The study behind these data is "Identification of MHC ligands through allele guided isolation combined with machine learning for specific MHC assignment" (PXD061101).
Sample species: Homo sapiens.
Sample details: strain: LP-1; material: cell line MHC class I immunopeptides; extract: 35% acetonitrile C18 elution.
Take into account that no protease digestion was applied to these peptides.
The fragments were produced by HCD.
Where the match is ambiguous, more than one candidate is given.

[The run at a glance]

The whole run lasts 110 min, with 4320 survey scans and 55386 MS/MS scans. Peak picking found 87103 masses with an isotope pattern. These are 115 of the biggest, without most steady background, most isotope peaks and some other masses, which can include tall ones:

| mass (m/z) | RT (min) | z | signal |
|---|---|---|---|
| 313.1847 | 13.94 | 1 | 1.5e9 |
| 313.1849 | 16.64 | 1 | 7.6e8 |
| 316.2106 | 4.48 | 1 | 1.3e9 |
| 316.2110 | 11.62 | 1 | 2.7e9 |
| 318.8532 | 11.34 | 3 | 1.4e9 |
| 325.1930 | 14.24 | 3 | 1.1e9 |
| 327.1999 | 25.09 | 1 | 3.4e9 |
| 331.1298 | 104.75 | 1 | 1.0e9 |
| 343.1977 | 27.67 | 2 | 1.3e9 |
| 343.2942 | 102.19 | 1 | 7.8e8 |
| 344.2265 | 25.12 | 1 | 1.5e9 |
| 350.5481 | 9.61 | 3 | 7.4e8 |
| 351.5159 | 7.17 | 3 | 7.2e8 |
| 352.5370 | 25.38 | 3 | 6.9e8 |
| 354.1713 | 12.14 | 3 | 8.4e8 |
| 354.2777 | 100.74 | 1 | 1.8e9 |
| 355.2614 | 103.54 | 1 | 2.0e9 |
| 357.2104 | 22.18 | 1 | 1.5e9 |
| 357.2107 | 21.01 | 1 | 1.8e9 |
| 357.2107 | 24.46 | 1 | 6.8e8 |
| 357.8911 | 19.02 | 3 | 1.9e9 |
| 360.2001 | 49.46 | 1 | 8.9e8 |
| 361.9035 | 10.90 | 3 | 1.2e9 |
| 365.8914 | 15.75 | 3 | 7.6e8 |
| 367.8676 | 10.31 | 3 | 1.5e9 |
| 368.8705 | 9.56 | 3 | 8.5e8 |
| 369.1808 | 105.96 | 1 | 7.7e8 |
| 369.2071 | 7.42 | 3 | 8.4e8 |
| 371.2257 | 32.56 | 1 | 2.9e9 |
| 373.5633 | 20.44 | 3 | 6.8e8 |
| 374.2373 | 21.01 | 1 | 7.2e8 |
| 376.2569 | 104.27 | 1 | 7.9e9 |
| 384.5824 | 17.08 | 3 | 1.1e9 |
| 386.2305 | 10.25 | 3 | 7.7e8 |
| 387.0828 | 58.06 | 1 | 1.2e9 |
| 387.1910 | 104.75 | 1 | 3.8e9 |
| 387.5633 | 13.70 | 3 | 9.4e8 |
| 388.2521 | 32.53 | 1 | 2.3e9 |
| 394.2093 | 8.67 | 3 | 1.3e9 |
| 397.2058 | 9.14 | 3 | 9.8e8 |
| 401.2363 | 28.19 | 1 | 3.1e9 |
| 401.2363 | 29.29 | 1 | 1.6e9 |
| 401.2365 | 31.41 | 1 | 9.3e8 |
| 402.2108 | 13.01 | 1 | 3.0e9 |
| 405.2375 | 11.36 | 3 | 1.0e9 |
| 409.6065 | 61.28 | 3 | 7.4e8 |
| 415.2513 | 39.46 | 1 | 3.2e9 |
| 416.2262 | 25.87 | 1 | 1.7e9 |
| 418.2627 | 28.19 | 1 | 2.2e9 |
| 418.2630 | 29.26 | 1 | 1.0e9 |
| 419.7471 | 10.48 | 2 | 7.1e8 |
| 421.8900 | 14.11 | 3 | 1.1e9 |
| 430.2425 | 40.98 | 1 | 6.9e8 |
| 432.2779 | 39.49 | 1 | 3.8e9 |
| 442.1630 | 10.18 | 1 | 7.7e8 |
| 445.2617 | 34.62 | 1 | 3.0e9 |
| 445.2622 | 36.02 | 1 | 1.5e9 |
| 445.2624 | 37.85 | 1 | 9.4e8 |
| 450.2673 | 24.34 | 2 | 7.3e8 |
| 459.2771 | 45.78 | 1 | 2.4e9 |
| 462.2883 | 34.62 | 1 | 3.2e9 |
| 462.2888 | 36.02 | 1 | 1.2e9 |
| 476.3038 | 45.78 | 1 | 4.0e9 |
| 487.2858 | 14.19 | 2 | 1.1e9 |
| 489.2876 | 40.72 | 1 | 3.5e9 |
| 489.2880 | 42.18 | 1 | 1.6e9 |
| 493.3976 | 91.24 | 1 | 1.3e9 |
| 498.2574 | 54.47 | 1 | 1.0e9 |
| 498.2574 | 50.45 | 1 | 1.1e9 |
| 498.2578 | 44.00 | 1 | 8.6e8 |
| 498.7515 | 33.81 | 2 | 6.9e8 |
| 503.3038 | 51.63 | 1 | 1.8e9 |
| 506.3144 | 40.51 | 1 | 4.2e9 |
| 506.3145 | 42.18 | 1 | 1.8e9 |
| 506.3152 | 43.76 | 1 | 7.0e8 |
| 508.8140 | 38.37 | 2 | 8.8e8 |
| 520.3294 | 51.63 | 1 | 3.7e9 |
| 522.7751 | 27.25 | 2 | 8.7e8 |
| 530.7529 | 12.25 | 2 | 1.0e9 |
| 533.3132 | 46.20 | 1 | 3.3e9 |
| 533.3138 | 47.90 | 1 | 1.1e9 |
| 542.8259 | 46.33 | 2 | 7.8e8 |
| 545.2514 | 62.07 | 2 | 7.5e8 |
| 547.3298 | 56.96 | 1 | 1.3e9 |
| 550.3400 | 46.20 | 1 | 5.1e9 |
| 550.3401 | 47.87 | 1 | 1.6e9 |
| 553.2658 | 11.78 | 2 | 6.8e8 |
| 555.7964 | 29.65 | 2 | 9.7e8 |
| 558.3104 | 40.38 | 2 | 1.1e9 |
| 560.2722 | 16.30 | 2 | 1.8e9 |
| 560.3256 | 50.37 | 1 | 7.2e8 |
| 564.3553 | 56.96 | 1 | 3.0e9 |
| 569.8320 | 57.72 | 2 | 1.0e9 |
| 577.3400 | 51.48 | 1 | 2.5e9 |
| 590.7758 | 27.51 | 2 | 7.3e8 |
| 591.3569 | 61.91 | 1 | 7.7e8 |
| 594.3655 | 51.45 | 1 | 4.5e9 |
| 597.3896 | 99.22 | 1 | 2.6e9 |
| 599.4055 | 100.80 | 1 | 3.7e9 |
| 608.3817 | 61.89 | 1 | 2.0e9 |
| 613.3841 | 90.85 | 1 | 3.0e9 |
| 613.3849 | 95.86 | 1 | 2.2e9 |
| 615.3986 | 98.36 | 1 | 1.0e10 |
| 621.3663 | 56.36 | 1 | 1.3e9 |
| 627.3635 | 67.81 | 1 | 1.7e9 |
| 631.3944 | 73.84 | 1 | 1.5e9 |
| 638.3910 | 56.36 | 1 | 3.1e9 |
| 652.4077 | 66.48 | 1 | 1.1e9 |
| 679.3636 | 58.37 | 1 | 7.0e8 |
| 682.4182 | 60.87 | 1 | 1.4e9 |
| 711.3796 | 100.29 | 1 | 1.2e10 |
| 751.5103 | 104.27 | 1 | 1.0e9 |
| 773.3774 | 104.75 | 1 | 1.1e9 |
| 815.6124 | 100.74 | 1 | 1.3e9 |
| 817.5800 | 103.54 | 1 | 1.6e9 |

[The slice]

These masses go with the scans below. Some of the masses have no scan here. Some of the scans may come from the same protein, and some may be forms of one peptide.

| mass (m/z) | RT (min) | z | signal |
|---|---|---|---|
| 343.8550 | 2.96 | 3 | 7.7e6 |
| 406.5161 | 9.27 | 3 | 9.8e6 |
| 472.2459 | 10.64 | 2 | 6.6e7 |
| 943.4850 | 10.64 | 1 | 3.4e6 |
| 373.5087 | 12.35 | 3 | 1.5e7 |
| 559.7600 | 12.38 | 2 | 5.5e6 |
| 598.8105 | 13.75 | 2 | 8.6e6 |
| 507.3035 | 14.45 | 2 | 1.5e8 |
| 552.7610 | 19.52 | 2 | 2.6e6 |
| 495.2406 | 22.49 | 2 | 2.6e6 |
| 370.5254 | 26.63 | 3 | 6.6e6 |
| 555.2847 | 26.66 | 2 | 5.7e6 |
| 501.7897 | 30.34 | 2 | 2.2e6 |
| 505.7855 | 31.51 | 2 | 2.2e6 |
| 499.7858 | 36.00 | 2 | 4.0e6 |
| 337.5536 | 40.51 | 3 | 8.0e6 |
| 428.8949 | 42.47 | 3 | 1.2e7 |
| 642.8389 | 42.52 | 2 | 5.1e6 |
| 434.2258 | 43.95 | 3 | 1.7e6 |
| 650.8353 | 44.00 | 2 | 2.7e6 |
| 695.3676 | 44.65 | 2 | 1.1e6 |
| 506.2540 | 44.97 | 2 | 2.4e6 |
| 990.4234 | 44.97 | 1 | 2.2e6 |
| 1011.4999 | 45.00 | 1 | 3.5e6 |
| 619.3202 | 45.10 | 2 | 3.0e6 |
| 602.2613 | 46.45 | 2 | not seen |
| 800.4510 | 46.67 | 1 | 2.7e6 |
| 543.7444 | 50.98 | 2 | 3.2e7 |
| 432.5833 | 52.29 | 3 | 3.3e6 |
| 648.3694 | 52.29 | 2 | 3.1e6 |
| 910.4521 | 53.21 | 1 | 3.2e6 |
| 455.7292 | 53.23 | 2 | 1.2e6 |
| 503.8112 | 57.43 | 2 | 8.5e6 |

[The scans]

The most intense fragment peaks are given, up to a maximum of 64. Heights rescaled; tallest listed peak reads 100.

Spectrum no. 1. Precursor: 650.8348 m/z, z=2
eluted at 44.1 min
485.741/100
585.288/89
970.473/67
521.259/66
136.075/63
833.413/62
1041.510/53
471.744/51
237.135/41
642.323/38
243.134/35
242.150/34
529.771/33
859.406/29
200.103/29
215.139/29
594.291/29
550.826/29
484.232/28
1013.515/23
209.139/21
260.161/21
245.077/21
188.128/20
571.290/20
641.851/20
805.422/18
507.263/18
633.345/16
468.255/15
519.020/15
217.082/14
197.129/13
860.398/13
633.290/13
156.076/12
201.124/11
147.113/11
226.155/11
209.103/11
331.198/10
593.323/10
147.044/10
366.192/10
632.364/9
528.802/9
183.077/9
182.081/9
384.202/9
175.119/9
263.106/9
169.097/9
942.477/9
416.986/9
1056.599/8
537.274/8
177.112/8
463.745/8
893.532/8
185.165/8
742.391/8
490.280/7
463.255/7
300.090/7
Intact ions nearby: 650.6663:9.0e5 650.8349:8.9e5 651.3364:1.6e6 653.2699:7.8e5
Peak labels:
136.08,Imm-Y
200.10,int(AQ)
209.10,int(HA)
217.08,a(2)
242.15,y(2)-H2O
243.13,y(2)-NH3
245.08,b(2)
260.16,y(2)
331.20,y(3)
468.26,y(4)
485.74,b(8)(2+)
521.26,b(9)(2+)
528.80,y(9)(2+)
585.29,b(10)(2+)
593.32,y(10)(2+)
642.32,p-NH3(2+)
805.42,a(7)
833.41,b(7)
893.53,y(8)
942.48,a(8)
970.47,b(8)
1013.52,a(9)
1041.51,b(9)
1056.60,y(9)
Proposed sequence: DEYVRGLHAQL
Conf.: almost certain
Source protein: TNFAIP3-interacting protein 2 (TNIP2, Q8NFZ5)

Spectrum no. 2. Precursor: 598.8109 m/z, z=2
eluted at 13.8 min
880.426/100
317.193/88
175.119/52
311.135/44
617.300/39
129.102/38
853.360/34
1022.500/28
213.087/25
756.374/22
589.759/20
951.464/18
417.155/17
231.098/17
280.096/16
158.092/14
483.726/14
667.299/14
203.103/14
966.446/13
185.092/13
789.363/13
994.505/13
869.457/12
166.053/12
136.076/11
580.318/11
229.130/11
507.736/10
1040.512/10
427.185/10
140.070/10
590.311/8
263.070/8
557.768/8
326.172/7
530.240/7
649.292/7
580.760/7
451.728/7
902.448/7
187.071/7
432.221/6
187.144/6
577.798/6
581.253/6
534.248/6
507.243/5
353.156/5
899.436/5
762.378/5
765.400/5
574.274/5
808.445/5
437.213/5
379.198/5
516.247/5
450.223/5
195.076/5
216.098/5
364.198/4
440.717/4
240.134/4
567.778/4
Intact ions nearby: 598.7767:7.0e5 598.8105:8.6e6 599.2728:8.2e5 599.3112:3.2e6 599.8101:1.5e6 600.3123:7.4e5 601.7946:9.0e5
Peak labels:
158.09,y(1)-NH3
175.12,y(1)
187.07,int(DA)
229.13,y(2)-NH3
311.14,b(3)
317.19,y(3)
432.22,y(4)
440.72,b(8)(2+)
580.32,b(5)
617.30,y(6)
756.37,y(7)-NH3
765.40,b(7)
869.46,y(8)-NH3
880.43,b(8)
951.46,b(9)
994.51,a(10)
1022.50,b(10)
Proposed sequence: [Gln->pyro-Glu]-QAQLRGQDAAR
Conf.: almost certain
Source protein: Protein NCBP2AS2 (NCBP2AS2, Q69YL0)

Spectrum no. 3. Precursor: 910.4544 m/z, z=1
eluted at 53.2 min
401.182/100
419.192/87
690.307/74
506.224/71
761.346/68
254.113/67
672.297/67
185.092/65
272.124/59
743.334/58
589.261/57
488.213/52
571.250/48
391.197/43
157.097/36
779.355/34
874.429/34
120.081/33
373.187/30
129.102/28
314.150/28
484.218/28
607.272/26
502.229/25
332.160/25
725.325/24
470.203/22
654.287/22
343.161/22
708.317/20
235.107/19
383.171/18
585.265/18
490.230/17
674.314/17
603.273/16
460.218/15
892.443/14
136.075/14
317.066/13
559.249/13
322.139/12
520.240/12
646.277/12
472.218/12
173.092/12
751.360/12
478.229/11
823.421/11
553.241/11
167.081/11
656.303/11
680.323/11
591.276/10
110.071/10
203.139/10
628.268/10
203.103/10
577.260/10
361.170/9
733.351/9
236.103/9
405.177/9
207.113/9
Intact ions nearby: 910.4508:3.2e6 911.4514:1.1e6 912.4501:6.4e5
Peak labels:
120.08,Imm-F
157.10,a(2)
173.09,int(TA)
185.09,b(2)
203.10,int(TT)
203.14,y(2)
207.11,int(SF-CO)
235.11,int(SF)
272.12,b(3)
314.15,int(PSF-H2O)
322.14,int(SFS)
332.16,int(PSF)
361.17,int(STTA)
391.20,a(4)
401.18,b(4)-H2O
419.19,b(4)
478.23,a(5)
488.21,b(5)-H2O
506.22,b(5)
520.24,int(PSFST)
589.26,b(6)-H2O
607.27,b(6)
680.32,a(7)
690.31,b(7)-H2O
708.32,b(7)
751.36,a(8)
761.35,b(8)-H2O
779.36,b(8)
823.42,y(8)
892.44,p-H2O
Proposed sequence: SPSFSTTAL
Conf.: almost certain
Source protein: Cadherin-related family member 1 (CDHR1, Q96JP9)

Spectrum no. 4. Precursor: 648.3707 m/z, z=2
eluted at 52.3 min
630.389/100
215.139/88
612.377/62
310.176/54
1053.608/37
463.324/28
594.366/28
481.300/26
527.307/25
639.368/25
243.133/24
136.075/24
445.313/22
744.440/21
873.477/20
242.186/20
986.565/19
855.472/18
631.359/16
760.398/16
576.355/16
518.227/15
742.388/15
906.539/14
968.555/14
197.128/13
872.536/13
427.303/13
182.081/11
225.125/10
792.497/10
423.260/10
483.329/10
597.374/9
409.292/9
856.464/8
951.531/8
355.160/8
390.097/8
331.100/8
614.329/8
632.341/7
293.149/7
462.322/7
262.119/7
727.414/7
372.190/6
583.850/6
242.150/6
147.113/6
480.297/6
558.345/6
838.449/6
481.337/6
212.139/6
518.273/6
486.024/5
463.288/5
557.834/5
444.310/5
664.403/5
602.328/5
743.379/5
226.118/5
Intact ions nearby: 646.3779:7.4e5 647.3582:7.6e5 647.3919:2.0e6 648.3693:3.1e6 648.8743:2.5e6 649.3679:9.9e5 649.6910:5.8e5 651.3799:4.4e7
Peak labels:
136.08,Imm-Y
182.08,y(1)
215.14,a(2)
225.13,b(2)-H2O
242.15,int(QI)
242.19,int(LK)
243.13,b(2)
262.12,int(FN)
293.15,y(2)-NH3
310.18,y(2)
372.19,b(3)-H2O
423.26,y(3)
483.33,int(KQIL)
518.27,int(FNKQ)
527.31,y(8)(2+)
557.83,b(9)(2+)
583.85,y(9)(2+)
614.33,b(5)-H2O
632.34,b(5)
639.37,p-H2O(2+)
664.40,y(5)
742.39,b(6)-H2O
743.38,b(6)-NH3
760.40,b(6)
792.50,y(6)
855.47,b(7)-H2O
856.46,b(7)-NH3
873.48,b(7)
906.54,y(7)
968.56,b(8)-H2O
986.57,b(8)
1053.61,y(8)
Proposed sequence: EIFNKQILKY
Conf.: almost certain
Source protein: Protocadherin Fat 4 (FAT4, Q6V0I7)

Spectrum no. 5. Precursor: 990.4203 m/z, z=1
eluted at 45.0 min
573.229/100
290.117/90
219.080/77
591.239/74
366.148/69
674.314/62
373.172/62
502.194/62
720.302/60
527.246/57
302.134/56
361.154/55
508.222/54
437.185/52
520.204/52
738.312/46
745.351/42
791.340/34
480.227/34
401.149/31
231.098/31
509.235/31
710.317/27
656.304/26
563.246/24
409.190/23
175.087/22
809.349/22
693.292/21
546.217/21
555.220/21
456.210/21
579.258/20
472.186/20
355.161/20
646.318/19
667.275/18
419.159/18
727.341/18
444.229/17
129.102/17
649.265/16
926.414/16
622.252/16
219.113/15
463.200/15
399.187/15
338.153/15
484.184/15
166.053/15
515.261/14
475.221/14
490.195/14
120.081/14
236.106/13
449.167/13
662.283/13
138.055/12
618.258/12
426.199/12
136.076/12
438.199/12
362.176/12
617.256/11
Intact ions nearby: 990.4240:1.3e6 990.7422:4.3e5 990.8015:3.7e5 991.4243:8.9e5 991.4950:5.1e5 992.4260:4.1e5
Peak labels:
120.08,Imm-F
136.08,Imm-Y
231.10,b(2)
290.12,int(AAM[Oxidation])
302.13,b(3)
355.16,b(4)-H2O
361.15,int(AAM[Oxidation]A)
366.15,int(M[Oxidation]AF)
373.17,b(4)
419.16,int(EAAM[Oxidation])
437.19,int(AM[Oxidation]AF)
456.21,b(5)-CH4SO
502.19,b(5)-H2O
520.20,b(5)
527.25,b(6)-CH4SO
563.25,a(6)
573.23,b(6)-H2O
591.24,b(6)
618.26,y(5)
674.31,b(7)-CH4SO
710.32,a(7)
720.30,b(7)-H2O
738.31,b(7)
745.35,b(8)-CH4SO
791.34,b(8)-H2O
809.35,b(8)
Proposed sequence: TEAAM[Oxidation]AFAY
Conf.: almost certain
Source protein: tRNA (34-2'-O)-methyltransferase regulator WDR6 (WDR6, Q9NNW5)

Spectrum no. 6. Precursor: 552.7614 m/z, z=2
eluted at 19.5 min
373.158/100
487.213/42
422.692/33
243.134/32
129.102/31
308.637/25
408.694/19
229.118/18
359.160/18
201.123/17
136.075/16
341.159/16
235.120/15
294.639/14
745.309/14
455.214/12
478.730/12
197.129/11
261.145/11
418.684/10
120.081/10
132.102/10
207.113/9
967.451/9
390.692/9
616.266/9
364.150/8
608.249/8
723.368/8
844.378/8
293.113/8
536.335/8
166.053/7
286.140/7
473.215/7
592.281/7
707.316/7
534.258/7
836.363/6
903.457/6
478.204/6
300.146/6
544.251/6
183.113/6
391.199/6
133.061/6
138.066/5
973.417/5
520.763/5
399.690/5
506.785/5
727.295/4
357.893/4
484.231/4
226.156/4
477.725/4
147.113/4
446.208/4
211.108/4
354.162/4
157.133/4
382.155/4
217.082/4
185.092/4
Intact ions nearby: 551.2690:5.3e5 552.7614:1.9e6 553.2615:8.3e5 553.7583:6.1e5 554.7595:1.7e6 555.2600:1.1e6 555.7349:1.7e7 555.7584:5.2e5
Peak labels:
132.10,y(1)
201.12,int(EV-CO)
211.11,int(EV-H2O)
229.12,int(EV)
235.12,b(2)
243.13,y(2)-H2O
261.15,y(2)
308.64,b(5)(2+)
354.16,a(3)
373.16,b(6)(2+)
382.16,b(3)
422.69,b(7)(2+)
478.20,b(8)-H2O(2+)
484.23,y(8)(2+)
487.21,b(8)(2+)
520.76,p-CH4SO(2+)
544.25,p-NH3(2+)
608.25,int(PM[Oxidation]PHE)
616.27,b(5)
707.32,int(PM[Oxidation]PHEV)
723.37,y(6)
727.30,b(6)-H2O
745.31,b(6)
844.38,b(7)
903.46,y(8)-CH4SO
967.45,y(8)
973.42,b(8)
Proposed sequence: HPM[Oxidation]PHEVEI
Conf.: almost certain
Source protein: CBP80/20-dependent translation initiation factor (CTIF, O43310)

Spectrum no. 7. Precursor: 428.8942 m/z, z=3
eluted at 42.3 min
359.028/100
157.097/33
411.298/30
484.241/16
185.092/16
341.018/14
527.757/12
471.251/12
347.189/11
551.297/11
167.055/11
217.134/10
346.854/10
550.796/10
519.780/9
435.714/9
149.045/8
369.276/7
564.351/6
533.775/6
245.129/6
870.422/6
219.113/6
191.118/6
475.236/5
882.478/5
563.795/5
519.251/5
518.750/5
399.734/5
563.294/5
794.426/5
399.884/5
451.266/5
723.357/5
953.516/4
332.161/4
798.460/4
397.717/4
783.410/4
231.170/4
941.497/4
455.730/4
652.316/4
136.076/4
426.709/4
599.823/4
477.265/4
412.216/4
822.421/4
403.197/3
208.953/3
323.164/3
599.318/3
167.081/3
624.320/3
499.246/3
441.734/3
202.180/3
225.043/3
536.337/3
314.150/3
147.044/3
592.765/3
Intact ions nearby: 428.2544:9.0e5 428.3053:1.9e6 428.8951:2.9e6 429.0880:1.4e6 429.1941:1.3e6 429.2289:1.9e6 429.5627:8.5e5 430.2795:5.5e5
Peak labels:
157.10,a(2)
167.08,b(2)-H2O
185.09,b(2)
231.17,y(2)
314.15,b(3)-H2O
332.16,b(3)
399.88,y(11)(3+)
403.20,b(4)
455.73,b(8)(2+)
477.27,y(9)(2+)
499.25,b(9)(2+)
518.75,b(10)-H2O(2+)
519.25,b(10)-H2O(2+) iso1
527.76,b(10)(2+)
550.80,y(10)(2+)
551.30,y(10)(2+) iso1
599.32,y(11)(2+)
599.82,y(11)(2+) iso1
783.41,y(7)
882.48,y(8)
953.52,y(9)
Proposed sequence: SPFAVDRHSGVL
Conf.: almost certain
Source protein: Cadherin-related family member 1 (CDHR1, Q96JP9)

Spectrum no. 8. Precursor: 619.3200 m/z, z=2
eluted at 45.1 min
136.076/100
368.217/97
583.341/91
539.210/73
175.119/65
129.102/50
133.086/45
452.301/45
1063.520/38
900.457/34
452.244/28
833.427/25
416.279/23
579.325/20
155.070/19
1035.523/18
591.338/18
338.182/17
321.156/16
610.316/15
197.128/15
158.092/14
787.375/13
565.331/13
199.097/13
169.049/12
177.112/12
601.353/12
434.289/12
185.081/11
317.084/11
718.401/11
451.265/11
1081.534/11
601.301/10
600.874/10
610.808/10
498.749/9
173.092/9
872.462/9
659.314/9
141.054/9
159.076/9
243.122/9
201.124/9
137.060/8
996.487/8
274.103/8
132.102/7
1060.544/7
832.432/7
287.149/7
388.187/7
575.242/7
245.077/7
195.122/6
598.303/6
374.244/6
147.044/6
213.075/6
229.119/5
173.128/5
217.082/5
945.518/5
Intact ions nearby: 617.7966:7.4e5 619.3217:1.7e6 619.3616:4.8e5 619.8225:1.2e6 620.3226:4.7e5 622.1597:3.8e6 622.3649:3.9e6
Peak labels:
136.08,Imm-Y
158.09,y(1)-NH3
175.12,y(1)
197.13,a(2)
321.16,y(2)-NH3
338.18,y(2)
368.22,y(5)(2+)
388.19,b(3)
451.27,y(3)
498.75,y(7)-NH3(2+)
579.33,y(4)
610.32,p-H2O(2+)
610.81,p-NH3(2+)
659.31,b(5)
718.40,y(5)-NH3
787.38,b(6)
833.43,y(6)-NH3
872.46,a(7)
900.46,b(7)
996.49,y(7)-NH3
1035.52,a(8)
1063.52,b(8)
Proposed sequence: [Gln->pyro-Glu]-QLYDRQLYR
Conf.: almost certain
Source protein: Tubulin-specific chaperone D (TBCD, Q9BTW9)

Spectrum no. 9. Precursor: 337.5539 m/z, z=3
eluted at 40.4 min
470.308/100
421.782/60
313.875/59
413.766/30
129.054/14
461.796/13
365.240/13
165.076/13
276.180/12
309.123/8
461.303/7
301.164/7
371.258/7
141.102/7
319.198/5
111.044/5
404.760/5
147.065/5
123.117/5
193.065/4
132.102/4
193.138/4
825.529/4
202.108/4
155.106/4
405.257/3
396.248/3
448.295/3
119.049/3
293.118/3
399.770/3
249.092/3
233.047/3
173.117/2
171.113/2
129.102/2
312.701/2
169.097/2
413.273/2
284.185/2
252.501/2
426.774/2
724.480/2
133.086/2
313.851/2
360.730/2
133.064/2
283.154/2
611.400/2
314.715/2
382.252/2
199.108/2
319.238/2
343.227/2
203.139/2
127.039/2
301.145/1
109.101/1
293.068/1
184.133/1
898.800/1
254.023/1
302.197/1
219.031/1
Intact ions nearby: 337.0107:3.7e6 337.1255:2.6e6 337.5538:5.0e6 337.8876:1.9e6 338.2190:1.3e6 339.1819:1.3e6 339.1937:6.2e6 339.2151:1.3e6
Peak labels:
132.10,y(1)
141.10,a(2)
169.10,b(2)
171.11,int(PT-CO)
199.11,int(PT)
203.14,y(2)
313.88,y(8)(3+)
314.72,y(5)(2+)
371.26,y(6)(2+)
396.25,b(7)-NH3(2+)
404.76,b(7)(2+)
413.27,y(7)-NH3(2+)
421.78,y(7)(2+)
461.30,y(8)-H2O(2+)
461.80,y(8)-NH3(2+)
470.31,y(8)(2+)
611.40,y(5)-NH3
724.48,y(6)-NH3
825.53,y(7)-NH3
Proposed sequence: APTLRRLAL
Conf.: almost certain
Source protein: Uncharacterized protein C19orf47 (C19orf47, Q8N9M1)

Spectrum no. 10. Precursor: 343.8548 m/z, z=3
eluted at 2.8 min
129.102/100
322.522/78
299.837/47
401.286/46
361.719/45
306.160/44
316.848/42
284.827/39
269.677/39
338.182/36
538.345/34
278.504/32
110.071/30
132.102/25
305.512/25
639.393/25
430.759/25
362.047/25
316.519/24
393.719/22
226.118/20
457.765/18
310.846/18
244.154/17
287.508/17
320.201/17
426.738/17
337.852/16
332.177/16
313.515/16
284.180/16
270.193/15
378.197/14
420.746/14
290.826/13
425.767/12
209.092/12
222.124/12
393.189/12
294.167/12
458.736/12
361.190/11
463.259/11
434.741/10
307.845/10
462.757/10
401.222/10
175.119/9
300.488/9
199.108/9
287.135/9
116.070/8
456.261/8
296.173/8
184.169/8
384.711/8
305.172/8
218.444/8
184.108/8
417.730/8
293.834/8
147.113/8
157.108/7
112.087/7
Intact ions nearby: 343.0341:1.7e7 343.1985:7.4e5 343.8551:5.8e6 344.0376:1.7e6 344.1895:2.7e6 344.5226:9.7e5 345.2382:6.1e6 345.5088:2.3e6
Peak labels:
110.07,Imm-H
112.09,Imm-R-NH3
132.10,y(1)
226.12,b(2)-H2O
269.68,y(4)(2+)
305.51,y(7)(3+)
320.20,y(5)(2+)
322.52,p-CH4SO(3+)
337.85,p-H2O(3+)
338.18,p-NH3(3+)
361.72,y(6)-CH4SO(2+)
384.71,y(6)-H2O(2+)
393.19,b(6)(2+)
393.72,y(6)(2+)
401.29,y(3)
425.77,y(7)-CH4SO(2+)
457.77,y(7)(2+)
538.35,y(4)
639.39,y(5)
Proposed sequence: DKM[Oxidation]THRIL
Conf.: almost certain
Source protein: G patch domain and ankyrin repeat-containing protein 1 (GPANK1, O95872)

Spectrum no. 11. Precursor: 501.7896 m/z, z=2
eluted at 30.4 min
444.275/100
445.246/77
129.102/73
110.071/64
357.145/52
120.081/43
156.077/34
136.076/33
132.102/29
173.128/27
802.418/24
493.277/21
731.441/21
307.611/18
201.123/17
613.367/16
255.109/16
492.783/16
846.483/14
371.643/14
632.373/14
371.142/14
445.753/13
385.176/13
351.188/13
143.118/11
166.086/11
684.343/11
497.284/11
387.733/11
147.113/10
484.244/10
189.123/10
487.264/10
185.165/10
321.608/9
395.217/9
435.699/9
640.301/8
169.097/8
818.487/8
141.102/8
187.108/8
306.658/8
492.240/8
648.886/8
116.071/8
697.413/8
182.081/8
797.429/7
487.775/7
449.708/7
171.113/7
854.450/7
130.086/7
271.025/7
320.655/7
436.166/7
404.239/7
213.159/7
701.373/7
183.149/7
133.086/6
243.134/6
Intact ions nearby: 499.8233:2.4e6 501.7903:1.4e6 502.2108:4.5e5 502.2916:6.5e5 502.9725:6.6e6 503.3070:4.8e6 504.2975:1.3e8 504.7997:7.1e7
Peak labels: nothing assigned
Proposed sequence: no reliable match

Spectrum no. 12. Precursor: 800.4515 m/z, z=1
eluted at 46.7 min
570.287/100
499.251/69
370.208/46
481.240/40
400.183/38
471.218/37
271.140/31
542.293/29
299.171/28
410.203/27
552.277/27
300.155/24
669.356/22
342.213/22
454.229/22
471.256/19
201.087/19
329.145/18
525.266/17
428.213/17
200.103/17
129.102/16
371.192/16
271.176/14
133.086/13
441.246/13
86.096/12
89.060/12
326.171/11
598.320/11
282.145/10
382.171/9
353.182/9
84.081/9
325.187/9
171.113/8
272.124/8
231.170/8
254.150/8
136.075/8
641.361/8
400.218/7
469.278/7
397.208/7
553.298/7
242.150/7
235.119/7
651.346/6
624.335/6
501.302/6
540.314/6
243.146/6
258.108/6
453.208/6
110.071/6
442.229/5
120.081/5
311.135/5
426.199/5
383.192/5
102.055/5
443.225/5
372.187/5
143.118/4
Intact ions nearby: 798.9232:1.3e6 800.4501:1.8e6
Peak labels:
86.10,Imm-L/I
102.06,a(1)
143.12,int(AV-CO)
171.11,int(AV)
200.10,int(AGA)
201.09,b(2)
231.17,y(2)
242.15,int(AVA)
271.14,int(AGAA)
299.17,int(AVAG)
300.16,b(3)
353.18,b(4)-H2O
371.19,b(4)
400.22,a(5)
410.20,b(5)-H2O
428.21,b(5)
471.26,a(6)
481.24,b(6)-H2O
499.25,b(6)
501.30,y(6)
542.29,a(7)
552.28,b(7)-H2O
570.29,b(7)
641.36,a(8)
651.35,b(8)-H2O
669.36,b(8)
Proposed sequence: EAVAGAAVL
Conf.: almost certain
Source protein: Poly(U)-binding-splicing factor PUF60 (PUF60, Q9UHX1)

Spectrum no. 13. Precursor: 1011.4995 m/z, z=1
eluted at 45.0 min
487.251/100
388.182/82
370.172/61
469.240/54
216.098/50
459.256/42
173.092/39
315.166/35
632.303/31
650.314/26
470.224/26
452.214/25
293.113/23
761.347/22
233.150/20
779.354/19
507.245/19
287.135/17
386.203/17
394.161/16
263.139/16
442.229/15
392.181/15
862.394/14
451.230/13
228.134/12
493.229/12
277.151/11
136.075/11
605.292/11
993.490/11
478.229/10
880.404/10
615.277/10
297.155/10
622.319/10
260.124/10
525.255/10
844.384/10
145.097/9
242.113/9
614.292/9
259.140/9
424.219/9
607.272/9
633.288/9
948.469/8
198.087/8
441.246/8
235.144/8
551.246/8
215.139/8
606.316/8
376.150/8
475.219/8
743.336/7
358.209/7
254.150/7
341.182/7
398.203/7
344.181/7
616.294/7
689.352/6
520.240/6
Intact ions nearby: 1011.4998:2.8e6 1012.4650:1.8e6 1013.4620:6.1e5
Peak labels:
136.08,Imm-Y
145.10,a(2)
173.09,b(2)
198.09,int(SQ-H2O)
215.14,y(2)-H2O
216.10,int(SQ)
228.13,int(QV)
233.15,y(2)
235.14,int(VY-CO)
260.12,b(3)
263.14,int(VY)
287.14,int(ASQ)
293.11,int(YE)
297.16,int(SQV-H2O)
315.17,int(SQV)
344.18,y(3)-H2O
370.17,b(4)-H2O
376.15,int(YET-H2O)
386.20,int(ASQV)
388.18,b(4)
392.18,int(VYE)
394.16,int(YET)
459.26,a(5)
469.24,b(5)-H2O
470.22,b(5)-NH3
478.23,int(SQVY)
487.25,b(5)
493.23,int(VYET)
507.25,y(4)-H2O
520.24,int(QVYE)
525.26,y(4)
606.32,y(5)-H2O
622.32,a(6)
632.30,b(6)-H2O
633.29,b(6)-NH3
650.31,b(6)
761.35,b(7)-H2O
779.35,b(7)
862.39,b(8)-H2O
880.40,b(8)
993.49,p-H2O
Proposed sequence: TASQVYETL
Conf.: almost certain
Source protein: Tubulin-specific chaperone D (TBCD, Q9BTW9)

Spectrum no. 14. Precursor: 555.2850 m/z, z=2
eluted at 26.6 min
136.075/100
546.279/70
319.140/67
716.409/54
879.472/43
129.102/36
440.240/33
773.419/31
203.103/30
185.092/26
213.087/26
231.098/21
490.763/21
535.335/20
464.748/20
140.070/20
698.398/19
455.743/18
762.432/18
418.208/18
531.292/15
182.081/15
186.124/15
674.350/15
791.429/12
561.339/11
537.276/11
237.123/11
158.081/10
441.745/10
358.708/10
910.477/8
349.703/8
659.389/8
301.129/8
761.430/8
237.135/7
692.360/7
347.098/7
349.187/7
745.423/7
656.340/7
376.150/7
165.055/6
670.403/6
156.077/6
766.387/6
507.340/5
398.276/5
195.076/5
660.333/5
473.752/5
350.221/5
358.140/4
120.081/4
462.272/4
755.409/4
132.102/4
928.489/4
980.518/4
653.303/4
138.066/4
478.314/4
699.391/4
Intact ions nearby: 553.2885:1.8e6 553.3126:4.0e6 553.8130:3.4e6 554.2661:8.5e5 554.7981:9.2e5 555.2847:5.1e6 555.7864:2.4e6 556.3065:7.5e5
Peak labels:
136.08,Imm-Y
182.08,y(1)
186.12,int(GK)
203.10,a(2)
213.09,b(2)-H2O
231.10,b(2)
237.14,int(VH)
301.13,y(2)-H2O
319.14,y(2)
349.19,int(YGK)
350.22,int(IVH)
358.71,y(6)(2+)
376.15,b(3)-H2O
398.28,int(GKIV)
418.21,y(3)
440.24,y(7)(2+)
455.74,b(8)-H2O(2+)
462.27,int(YGKI)
464.75,b(8)(2+)
478.31,int(KIVH)
490.76,y(8)(2+)
531.29,y(4)
546.28,p-H2O(2+)
659.39,y(5)
674.35,b(6)-H2O
692.36,b(6)
716.41,y(6)
773.42,b(7)-H2O
791.43,b(7)
879.47,y(7)
910.48,b(8)-H2O
928.49,b(8)
980.52,y(8)
Proposed sequence: ETYGKIVHY
Conf.: almost certain
Source protein: Myotonin-protein kinase (DMPK, Q09013)

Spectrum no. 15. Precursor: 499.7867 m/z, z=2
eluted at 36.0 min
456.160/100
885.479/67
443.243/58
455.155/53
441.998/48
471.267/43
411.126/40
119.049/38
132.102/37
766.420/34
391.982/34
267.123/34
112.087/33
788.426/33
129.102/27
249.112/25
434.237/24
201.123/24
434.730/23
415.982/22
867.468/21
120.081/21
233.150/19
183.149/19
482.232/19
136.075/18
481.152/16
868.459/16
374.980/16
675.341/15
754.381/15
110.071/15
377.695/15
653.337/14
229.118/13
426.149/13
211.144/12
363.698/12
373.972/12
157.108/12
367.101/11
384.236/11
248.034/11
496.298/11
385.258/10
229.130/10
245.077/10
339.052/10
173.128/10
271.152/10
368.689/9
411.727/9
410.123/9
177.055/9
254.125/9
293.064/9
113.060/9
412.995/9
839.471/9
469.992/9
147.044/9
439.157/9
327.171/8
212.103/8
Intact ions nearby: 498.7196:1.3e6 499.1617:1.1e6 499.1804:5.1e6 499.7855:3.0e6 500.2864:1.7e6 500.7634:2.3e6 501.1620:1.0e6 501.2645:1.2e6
Peak labels:
112.09,Imm-R-NH3
132.10,y(1)
183.15,a(2)
211.14,b(2)
233.15,y(2)
434.24,b(8)(2+)
434.73,y(8)-NH3(2+)
443.24,y(8)(2+)
653.34,int(PIRDGN)
675.34,y(6)
766.42,b(7)
788.43,y(7)
839.47,a(8)
867.47,b(8)
868.46,y(8)-NH3
885.48,y(8)
Proposed sequence: LPIRDGNTL
Conf.: almost certain
Source protein: Protocadherin Fat 4 (FAT4, Q6V0I7)

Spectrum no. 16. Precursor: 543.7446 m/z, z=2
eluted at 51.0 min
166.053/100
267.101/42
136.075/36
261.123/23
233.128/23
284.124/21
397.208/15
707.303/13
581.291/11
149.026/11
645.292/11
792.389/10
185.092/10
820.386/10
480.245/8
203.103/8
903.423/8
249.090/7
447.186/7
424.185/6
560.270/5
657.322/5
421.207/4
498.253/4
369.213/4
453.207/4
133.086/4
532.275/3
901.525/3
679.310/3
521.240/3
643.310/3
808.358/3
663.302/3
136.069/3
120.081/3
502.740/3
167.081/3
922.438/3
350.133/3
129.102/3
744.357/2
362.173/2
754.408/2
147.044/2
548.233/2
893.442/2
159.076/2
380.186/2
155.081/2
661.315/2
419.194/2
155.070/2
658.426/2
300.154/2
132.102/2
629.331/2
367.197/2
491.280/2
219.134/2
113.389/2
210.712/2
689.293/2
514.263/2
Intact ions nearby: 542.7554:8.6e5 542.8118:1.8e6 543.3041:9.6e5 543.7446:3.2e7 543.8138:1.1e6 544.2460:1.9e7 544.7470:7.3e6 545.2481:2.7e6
Peak labels:
136.08,Imm-Y
155.08,int(PG)
166.05,y(1)
203.10,y(2)-CH4SO
233.13,a(2)
249.09,y(2)-H2O
261.12,b(2)
267.10,y(2)
284.12,int(PGE)
300.15,int(GEL)
362.17,y(3)-H2O
380.19,y(3)
397.21,int(PGEL)
424.19,b(3)
447.19,int(YPGE)
498.25,int(PGELT)
521.24,b(4)
548.23,y(5)-H2O
645.29,y(6)-H2O
657.32,int(PYPGEL)
663.30,y(6)
679.31,a(6)
689.29,b(6)-H2O
707.30,b(6)
792.39,a(7)
808.36,y(7)-H2O
820.39,b(7)
903.42,b(8)-H2O
Proposed sequence: YPYPGELTM[Oxidation]
Conf.: almost certain
Source protein: PR domain zinc finger protein 1 (PRDM1, O75626)

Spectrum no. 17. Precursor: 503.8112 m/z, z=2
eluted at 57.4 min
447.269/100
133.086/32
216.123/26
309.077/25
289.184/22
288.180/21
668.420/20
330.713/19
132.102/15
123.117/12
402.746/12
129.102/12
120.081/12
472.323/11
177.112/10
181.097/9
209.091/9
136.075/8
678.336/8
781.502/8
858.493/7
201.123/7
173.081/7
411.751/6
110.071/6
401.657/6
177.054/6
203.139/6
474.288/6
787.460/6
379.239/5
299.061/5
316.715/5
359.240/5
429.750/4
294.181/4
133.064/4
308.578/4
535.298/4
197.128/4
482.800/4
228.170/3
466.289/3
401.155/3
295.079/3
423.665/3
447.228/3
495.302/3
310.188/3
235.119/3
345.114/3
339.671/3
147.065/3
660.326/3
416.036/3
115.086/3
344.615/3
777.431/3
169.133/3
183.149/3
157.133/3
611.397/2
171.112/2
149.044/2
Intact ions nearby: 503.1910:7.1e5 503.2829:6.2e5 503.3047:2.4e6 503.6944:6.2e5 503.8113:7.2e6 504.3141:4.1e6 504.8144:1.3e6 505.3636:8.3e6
Peak labels:
132.10,y(1)
181.10,a(2)
203.14,y(2)
209.09,b(2)
294.18,a(3)
359.24,y(3)
402.75,b(7)(2+)
429.75,b(8)-NH3(2+)
472.32,y(4)
495.30,p-NH3(2+)
535.30,b(5)
611.40,y(5)-NH3
668.42,y(6)-NH3
781.50,y(7)-NH3
787.46,b(7)-NH3
858.49,b(8)-NH3
Proposed sequence: [Gln->pyro-Glu]-QPLGRIRAL
Conf.: almost certain
Source protein: RING finger protein 214 (RNF214, Q8ND24)

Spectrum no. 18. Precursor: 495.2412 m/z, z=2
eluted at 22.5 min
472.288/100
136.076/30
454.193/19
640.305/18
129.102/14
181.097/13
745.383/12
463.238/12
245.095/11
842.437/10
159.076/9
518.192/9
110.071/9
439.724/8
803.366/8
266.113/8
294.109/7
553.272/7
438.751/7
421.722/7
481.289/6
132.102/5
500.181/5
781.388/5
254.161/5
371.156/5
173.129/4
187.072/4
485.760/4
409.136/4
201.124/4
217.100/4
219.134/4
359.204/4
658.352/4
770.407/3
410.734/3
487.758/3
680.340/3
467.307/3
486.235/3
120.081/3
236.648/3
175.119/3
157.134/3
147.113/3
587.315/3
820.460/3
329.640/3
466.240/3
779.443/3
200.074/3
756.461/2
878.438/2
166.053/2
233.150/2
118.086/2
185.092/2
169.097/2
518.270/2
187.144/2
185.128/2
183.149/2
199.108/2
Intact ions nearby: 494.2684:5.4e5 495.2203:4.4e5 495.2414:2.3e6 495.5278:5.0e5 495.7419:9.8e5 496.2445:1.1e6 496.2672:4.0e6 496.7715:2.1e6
Peak labels:
132.10,y(1)
181.10,b(2)-CH4SO
201.12,y(2)-H2O
217.10,a(2)
219.13,y(2)
236.65,y(4)(2+)
245.10,b(2)
371.16,int(PSAD)
421.72,y(8)(2+)
454.19,b(5)-CH4SO
463.24,p-CH4SO(2+)
472.29,y(4)
486.24,p-H2O(2+)
500.18,b(5)-H2O
518.19,b(5)
587.32,y(5)
658.35,y(6)
745.38,y(7)
842.44,y(8)
Proposed sequence: M[Oxidation]PSADPRSL
Conf.: almost certain
Source protein: RING finger protein 214 (RNF214, Q8ND24)

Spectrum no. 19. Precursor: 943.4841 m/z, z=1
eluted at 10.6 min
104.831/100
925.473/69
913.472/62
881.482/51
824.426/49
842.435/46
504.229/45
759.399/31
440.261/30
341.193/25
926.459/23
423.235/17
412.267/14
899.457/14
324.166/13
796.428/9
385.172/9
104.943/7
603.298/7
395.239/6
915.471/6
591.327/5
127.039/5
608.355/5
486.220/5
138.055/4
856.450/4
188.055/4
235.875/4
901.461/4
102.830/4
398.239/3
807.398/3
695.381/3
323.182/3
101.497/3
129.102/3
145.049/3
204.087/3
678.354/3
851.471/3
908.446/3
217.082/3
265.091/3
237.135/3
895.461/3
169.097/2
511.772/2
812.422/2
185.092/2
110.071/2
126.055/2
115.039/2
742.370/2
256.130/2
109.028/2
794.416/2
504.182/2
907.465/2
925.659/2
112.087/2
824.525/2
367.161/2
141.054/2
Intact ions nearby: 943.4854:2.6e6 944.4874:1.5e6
Peak labels:
112.09,Imm-R-NH3
169.10,int(PA)
185.09,b(2)
217.08,int(SE)
256.13,int(PAS)
341.19,b(3)
385.17,int(PASE)
412.27,a(4)
423.24,b(4)-NH3
440.26,b(4)
486.22,y(5)-H2O
504.23,y(5)
591.33,b(6)-NH3
603.30,y(6)
608.36,b(6)
678.35,b(7)-NH3
695.38,b(7)
742.37,y(7)-NH3
759.40,y(7)
796.43,a(8)
807.40,b(8)-NH3
824.43,b(8)
856.45,y(8)
925.47,p-H2O
926.46,p-NH3
Proposed sequence: SPRVPASET
Conf.: almost certain
Source protein: Steroid receptor RNA activator 1 (SRA1, Q9HD15)

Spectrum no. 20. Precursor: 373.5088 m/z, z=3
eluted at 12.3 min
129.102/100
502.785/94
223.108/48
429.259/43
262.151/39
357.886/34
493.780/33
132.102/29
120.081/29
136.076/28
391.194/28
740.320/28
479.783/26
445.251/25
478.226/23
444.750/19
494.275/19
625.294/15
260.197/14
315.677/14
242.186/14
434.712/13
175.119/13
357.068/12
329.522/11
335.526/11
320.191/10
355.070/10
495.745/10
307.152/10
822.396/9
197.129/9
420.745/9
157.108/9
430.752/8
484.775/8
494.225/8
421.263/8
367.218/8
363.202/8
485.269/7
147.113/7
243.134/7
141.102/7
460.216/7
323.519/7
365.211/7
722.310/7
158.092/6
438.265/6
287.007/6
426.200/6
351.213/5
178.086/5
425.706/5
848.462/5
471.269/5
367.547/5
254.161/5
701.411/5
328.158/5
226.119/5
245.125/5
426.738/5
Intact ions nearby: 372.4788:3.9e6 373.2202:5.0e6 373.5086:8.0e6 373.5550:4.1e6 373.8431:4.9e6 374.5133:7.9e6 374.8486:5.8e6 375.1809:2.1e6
Peak labels:
120.08,Imm-F
136.08,Imm-Y
157.11,y(1)-H2O
158.09,y(1)-NH3
175.12,y(1)
223.11,a(2)
245.13,y(2)-NH3
262.15,y(2)
391.19,y(3)
425.71,y(7)-H2O(2+)
426.20,y(7)-NH3(2+)
434.71,y(7)(2+)
460.22,y(4)-H2O
478.23,y(4)
494.23,b(4)
625.29,y(5)
722.31,y(6)-H2O
740.32,y(6)
Proposed sequence: SYKDFSESR
Conf.: almost certain
Source protein: Heterogeneous nuclear ribonucleoprotein L (HNRNPL, P14866)

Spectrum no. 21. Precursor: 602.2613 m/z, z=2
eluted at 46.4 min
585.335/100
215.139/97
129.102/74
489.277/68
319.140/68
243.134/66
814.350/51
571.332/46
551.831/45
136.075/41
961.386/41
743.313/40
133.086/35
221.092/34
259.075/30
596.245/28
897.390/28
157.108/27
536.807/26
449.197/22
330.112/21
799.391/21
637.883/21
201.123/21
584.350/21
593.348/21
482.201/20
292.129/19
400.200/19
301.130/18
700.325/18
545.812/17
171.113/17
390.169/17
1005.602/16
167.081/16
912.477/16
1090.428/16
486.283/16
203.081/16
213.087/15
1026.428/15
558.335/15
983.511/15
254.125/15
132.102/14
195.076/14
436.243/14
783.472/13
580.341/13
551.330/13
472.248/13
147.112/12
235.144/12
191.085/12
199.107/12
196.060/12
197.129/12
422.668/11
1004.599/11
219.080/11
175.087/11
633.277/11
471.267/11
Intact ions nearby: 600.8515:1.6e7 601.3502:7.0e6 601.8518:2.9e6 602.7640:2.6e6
Peak labels:
136.08,Imm-Y
215.14,a(2)
243.13,b(2)
301.13,y(2)-H2O
319.14,y(2)
390.17,b(3)
482.20,y(3)
596.25,y(4)
743.31,y(5)
814.35,y(6)
897.39,y(7)-CH4SO
961.39,y(7)
1026.43,y(8)-CH4SO
1090.43,y(8)
Proposed sequence: IEM[Oxidation]AFNYHY
Conf.: almost certain
Source protein: Aspartate--tRNA ligase, cytoplasmic (DARS1, P14868)

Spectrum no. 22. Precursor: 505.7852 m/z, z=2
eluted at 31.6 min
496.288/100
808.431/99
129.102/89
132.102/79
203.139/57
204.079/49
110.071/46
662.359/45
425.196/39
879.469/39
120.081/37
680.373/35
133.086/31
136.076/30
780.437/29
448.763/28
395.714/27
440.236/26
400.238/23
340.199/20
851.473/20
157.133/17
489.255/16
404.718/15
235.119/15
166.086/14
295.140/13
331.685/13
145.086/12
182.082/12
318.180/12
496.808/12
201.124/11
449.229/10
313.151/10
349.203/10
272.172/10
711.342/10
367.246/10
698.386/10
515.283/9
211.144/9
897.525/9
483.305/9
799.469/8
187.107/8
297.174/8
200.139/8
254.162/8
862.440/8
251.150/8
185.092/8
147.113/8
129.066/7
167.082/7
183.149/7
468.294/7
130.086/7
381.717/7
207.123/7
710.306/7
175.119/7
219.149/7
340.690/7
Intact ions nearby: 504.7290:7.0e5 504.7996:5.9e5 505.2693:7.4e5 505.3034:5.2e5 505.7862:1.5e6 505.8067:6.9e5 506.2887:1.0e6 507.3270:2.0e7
Peak labels:
132.10,y(1)
167.08,int(PS-H2O)
183.15,int(PL-CO)
185.09,int(PS)
203.14,y(2)
211.14,int(PL)
254.16,b(2)
295.14,int(PSQ-H2O)
297.17,b(5)(2+)
313.15,int(PSQ)
331.69,b(6)-H2O(2+)
340.69,b(6)(2+)
367.25,b(3)
395.71,b(7)-H2O(2+)
404.72,b(7)(2+)
440.24,b(8)(2+)
468.29,a(4)
496.29,b(4)
515.28,y(5)
662.36,b(6)-H2O
680.37,b(6)
780.44,a(7)
808.43,b(7)
851.47,a(8)
862.44,b(8)-NH3
879.47,b(8)
Proposed sequence: RPLEPSQAL
Conf.: almost certain
Source protein: Protocadherin Fat 4 (FAT4, Q6V0I7)

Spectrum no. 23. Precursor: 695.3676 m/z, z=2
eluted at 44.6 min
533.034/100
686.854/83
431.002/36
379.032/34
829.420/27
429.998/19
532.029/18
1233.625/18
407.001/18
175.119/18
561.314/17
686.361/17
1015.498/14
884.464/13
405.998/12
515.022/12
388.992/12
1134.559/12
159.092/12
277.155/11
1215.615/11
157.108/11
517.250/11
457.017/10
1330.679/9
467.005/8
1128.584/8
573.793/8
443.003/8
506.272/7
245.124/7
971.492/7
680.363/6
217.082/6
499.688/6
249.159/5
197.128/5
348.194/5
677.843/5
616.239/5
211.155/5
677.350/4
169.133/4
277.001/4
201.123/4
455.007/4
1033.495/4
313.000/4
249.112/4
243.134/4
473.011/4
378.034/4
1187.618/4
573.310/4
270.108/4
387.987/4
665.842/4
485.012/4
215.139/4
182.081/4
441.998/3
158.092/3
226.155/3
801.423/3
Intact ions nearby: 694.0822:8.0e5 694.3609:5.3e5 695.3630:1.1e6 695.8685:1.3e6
Peak labels:
157.11,y(1)-H2O
158.09,y(1)-NH3
159.09,Imm-W
175.12,y(1)
245.12,y(2)-NH3
506.27,b(4)
561.31,y(4)
686.36,p-H2O(2+)
686.85,p-NH3(2+)
801.42,a(7)
829.42,b(7)
884.46,y(7)
971.49,y(8)
1015.50,b(8)
1128.58,b(9)
1134.56,y(9)
1187.62,a(10)
1215.62,b(10)
1233.63,y(10)
Proposed sequence: RVYSPPEWISR
Conf.: almost certain
Source protein: Serine/threonine-protein kinase pim-2 (PIM2, Q9P1W9)

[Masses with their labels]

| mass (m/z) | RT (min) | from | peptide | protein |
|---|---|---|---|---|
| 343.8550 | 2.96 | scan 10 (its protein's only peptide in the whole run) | DKM[Oxidation]THRIL | GPANK1 (rests on one peptide) |
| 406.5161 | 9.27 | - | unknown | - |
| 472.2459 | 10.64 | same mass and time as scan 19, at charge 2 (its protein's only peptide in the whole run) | SPRVPASET | SRA1 (rests on one peptide) |
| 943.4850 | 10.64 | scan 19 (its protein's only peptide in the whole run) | SPRVPASET | SRA1 (rests on one peptide) |
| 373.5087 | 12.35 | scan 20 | SYKDFSESR | HNRNPL |
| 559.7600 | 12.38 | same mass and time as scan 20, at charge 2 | SYKDFSESR | HNRNPL |
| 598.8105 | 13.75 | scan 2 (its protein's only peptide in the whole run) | [Gln->pyro-Glu]-QAQLRGQDAAR | NCBP2AS2 (rests on one peptide) |
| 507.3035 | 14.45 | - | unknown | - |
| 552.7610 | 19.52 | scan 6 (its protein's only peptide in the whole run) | HPM[Oxidation]PHEVEI | CTIF (rests on one peptide) |
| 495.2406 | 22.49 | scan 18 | M[Oxidation]PSADPRSL | RNF214 |
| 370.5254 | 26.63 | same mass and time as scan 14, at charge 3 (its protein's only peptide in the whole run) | ETYGKIVHY | DMPK (rests on one peptide) |
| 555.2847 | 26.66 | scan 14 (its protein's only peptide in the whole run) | ETYGKIVHY | DMPK (rests on one peptide) |
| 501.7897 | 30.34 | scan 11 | unknown | - |
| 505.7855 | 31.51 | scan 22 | RPLEPSQAL | FAT4 |
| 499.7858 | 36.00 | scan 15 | LPIRDGNTL | FAT4 |
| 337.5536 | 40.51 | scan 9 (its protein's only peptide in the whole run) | APTLRRLAL | C19orf47 (rests on one peptide) |
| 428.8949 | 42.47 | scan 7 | SPFAVDRHSGVL | CDHR1 |
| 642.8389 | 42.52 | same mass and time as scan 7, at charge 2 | SPFAVDRHSGVL | CDHR1 |
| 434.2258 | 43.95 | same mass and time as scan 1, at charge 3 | DEYVRGLHAQL | TNIP2 |
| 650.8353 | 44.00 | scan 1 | DEYVRGLHAQL | TNIP2 |
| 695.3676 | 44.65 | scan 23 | RVYSPPEWISR | PIM2 |
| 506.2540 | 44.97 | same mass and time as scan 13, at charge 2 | TASQVYETL | TBCD |
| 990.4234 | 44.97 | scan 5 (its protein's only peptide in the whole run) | TEAAM[Oxidation]AFAY | WDR6 (rests on one peptide) |
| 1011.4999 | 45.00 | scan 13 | TASQVYETL | TBCD |
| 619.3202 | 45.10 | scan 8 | [Gln->pyro-Glu]-QLYDRQLYR | TBCD |
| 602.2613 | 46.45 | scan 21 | IEM[Oxidation]AFNYHY | DARS1 |
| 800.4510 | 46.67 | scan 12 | EAVAGAAVL | PUF60 |
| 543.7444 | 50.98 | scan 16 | YPYPGELTM[Oxidation] | PRDM1 |
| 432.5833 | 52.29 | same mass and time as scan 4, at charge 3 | EIFNKQILKY | FAT4 |
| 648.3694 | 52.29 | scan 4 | EIFNKQILKY | FAT4 |
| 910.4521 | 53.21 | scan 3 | SPSFSTTAL | CDHR1 |
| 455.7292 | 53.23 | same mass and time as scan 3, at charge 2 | SPSFSTTAL | CDHR1 |
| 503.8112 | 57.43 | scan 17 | [Gln->pyro-Glu]-QPLGRIRAL | RNF214 |

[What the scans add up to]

- Scans 3 and 7: 2 peptides of Cadherin-related family member 1 (CDHR1, Q96JP9). These scans cover residues 179-190 and 663-671 of its 859 residues.
- Scans 4, 15 and 22: 3 peptides of Protocadherin Fat 4 (FAT4, Q6V0I7). These scans cover residues 2926-2935, 4142-4150 and 4723-4731 of its 4981 residues.
- Scans 8 and 13: 2 peptides of Tubulin-specific chaperone D (TBCD, Q9BTW9). These scans cover residues 661-669 and 1128-1136 of its 1192 residues.
- Scans 17 and 18: 2 peptides of RING finger protein 214 (RNF214, Q8ND24). These scans cover residues 476-484 and 615-623 of its 703 residues.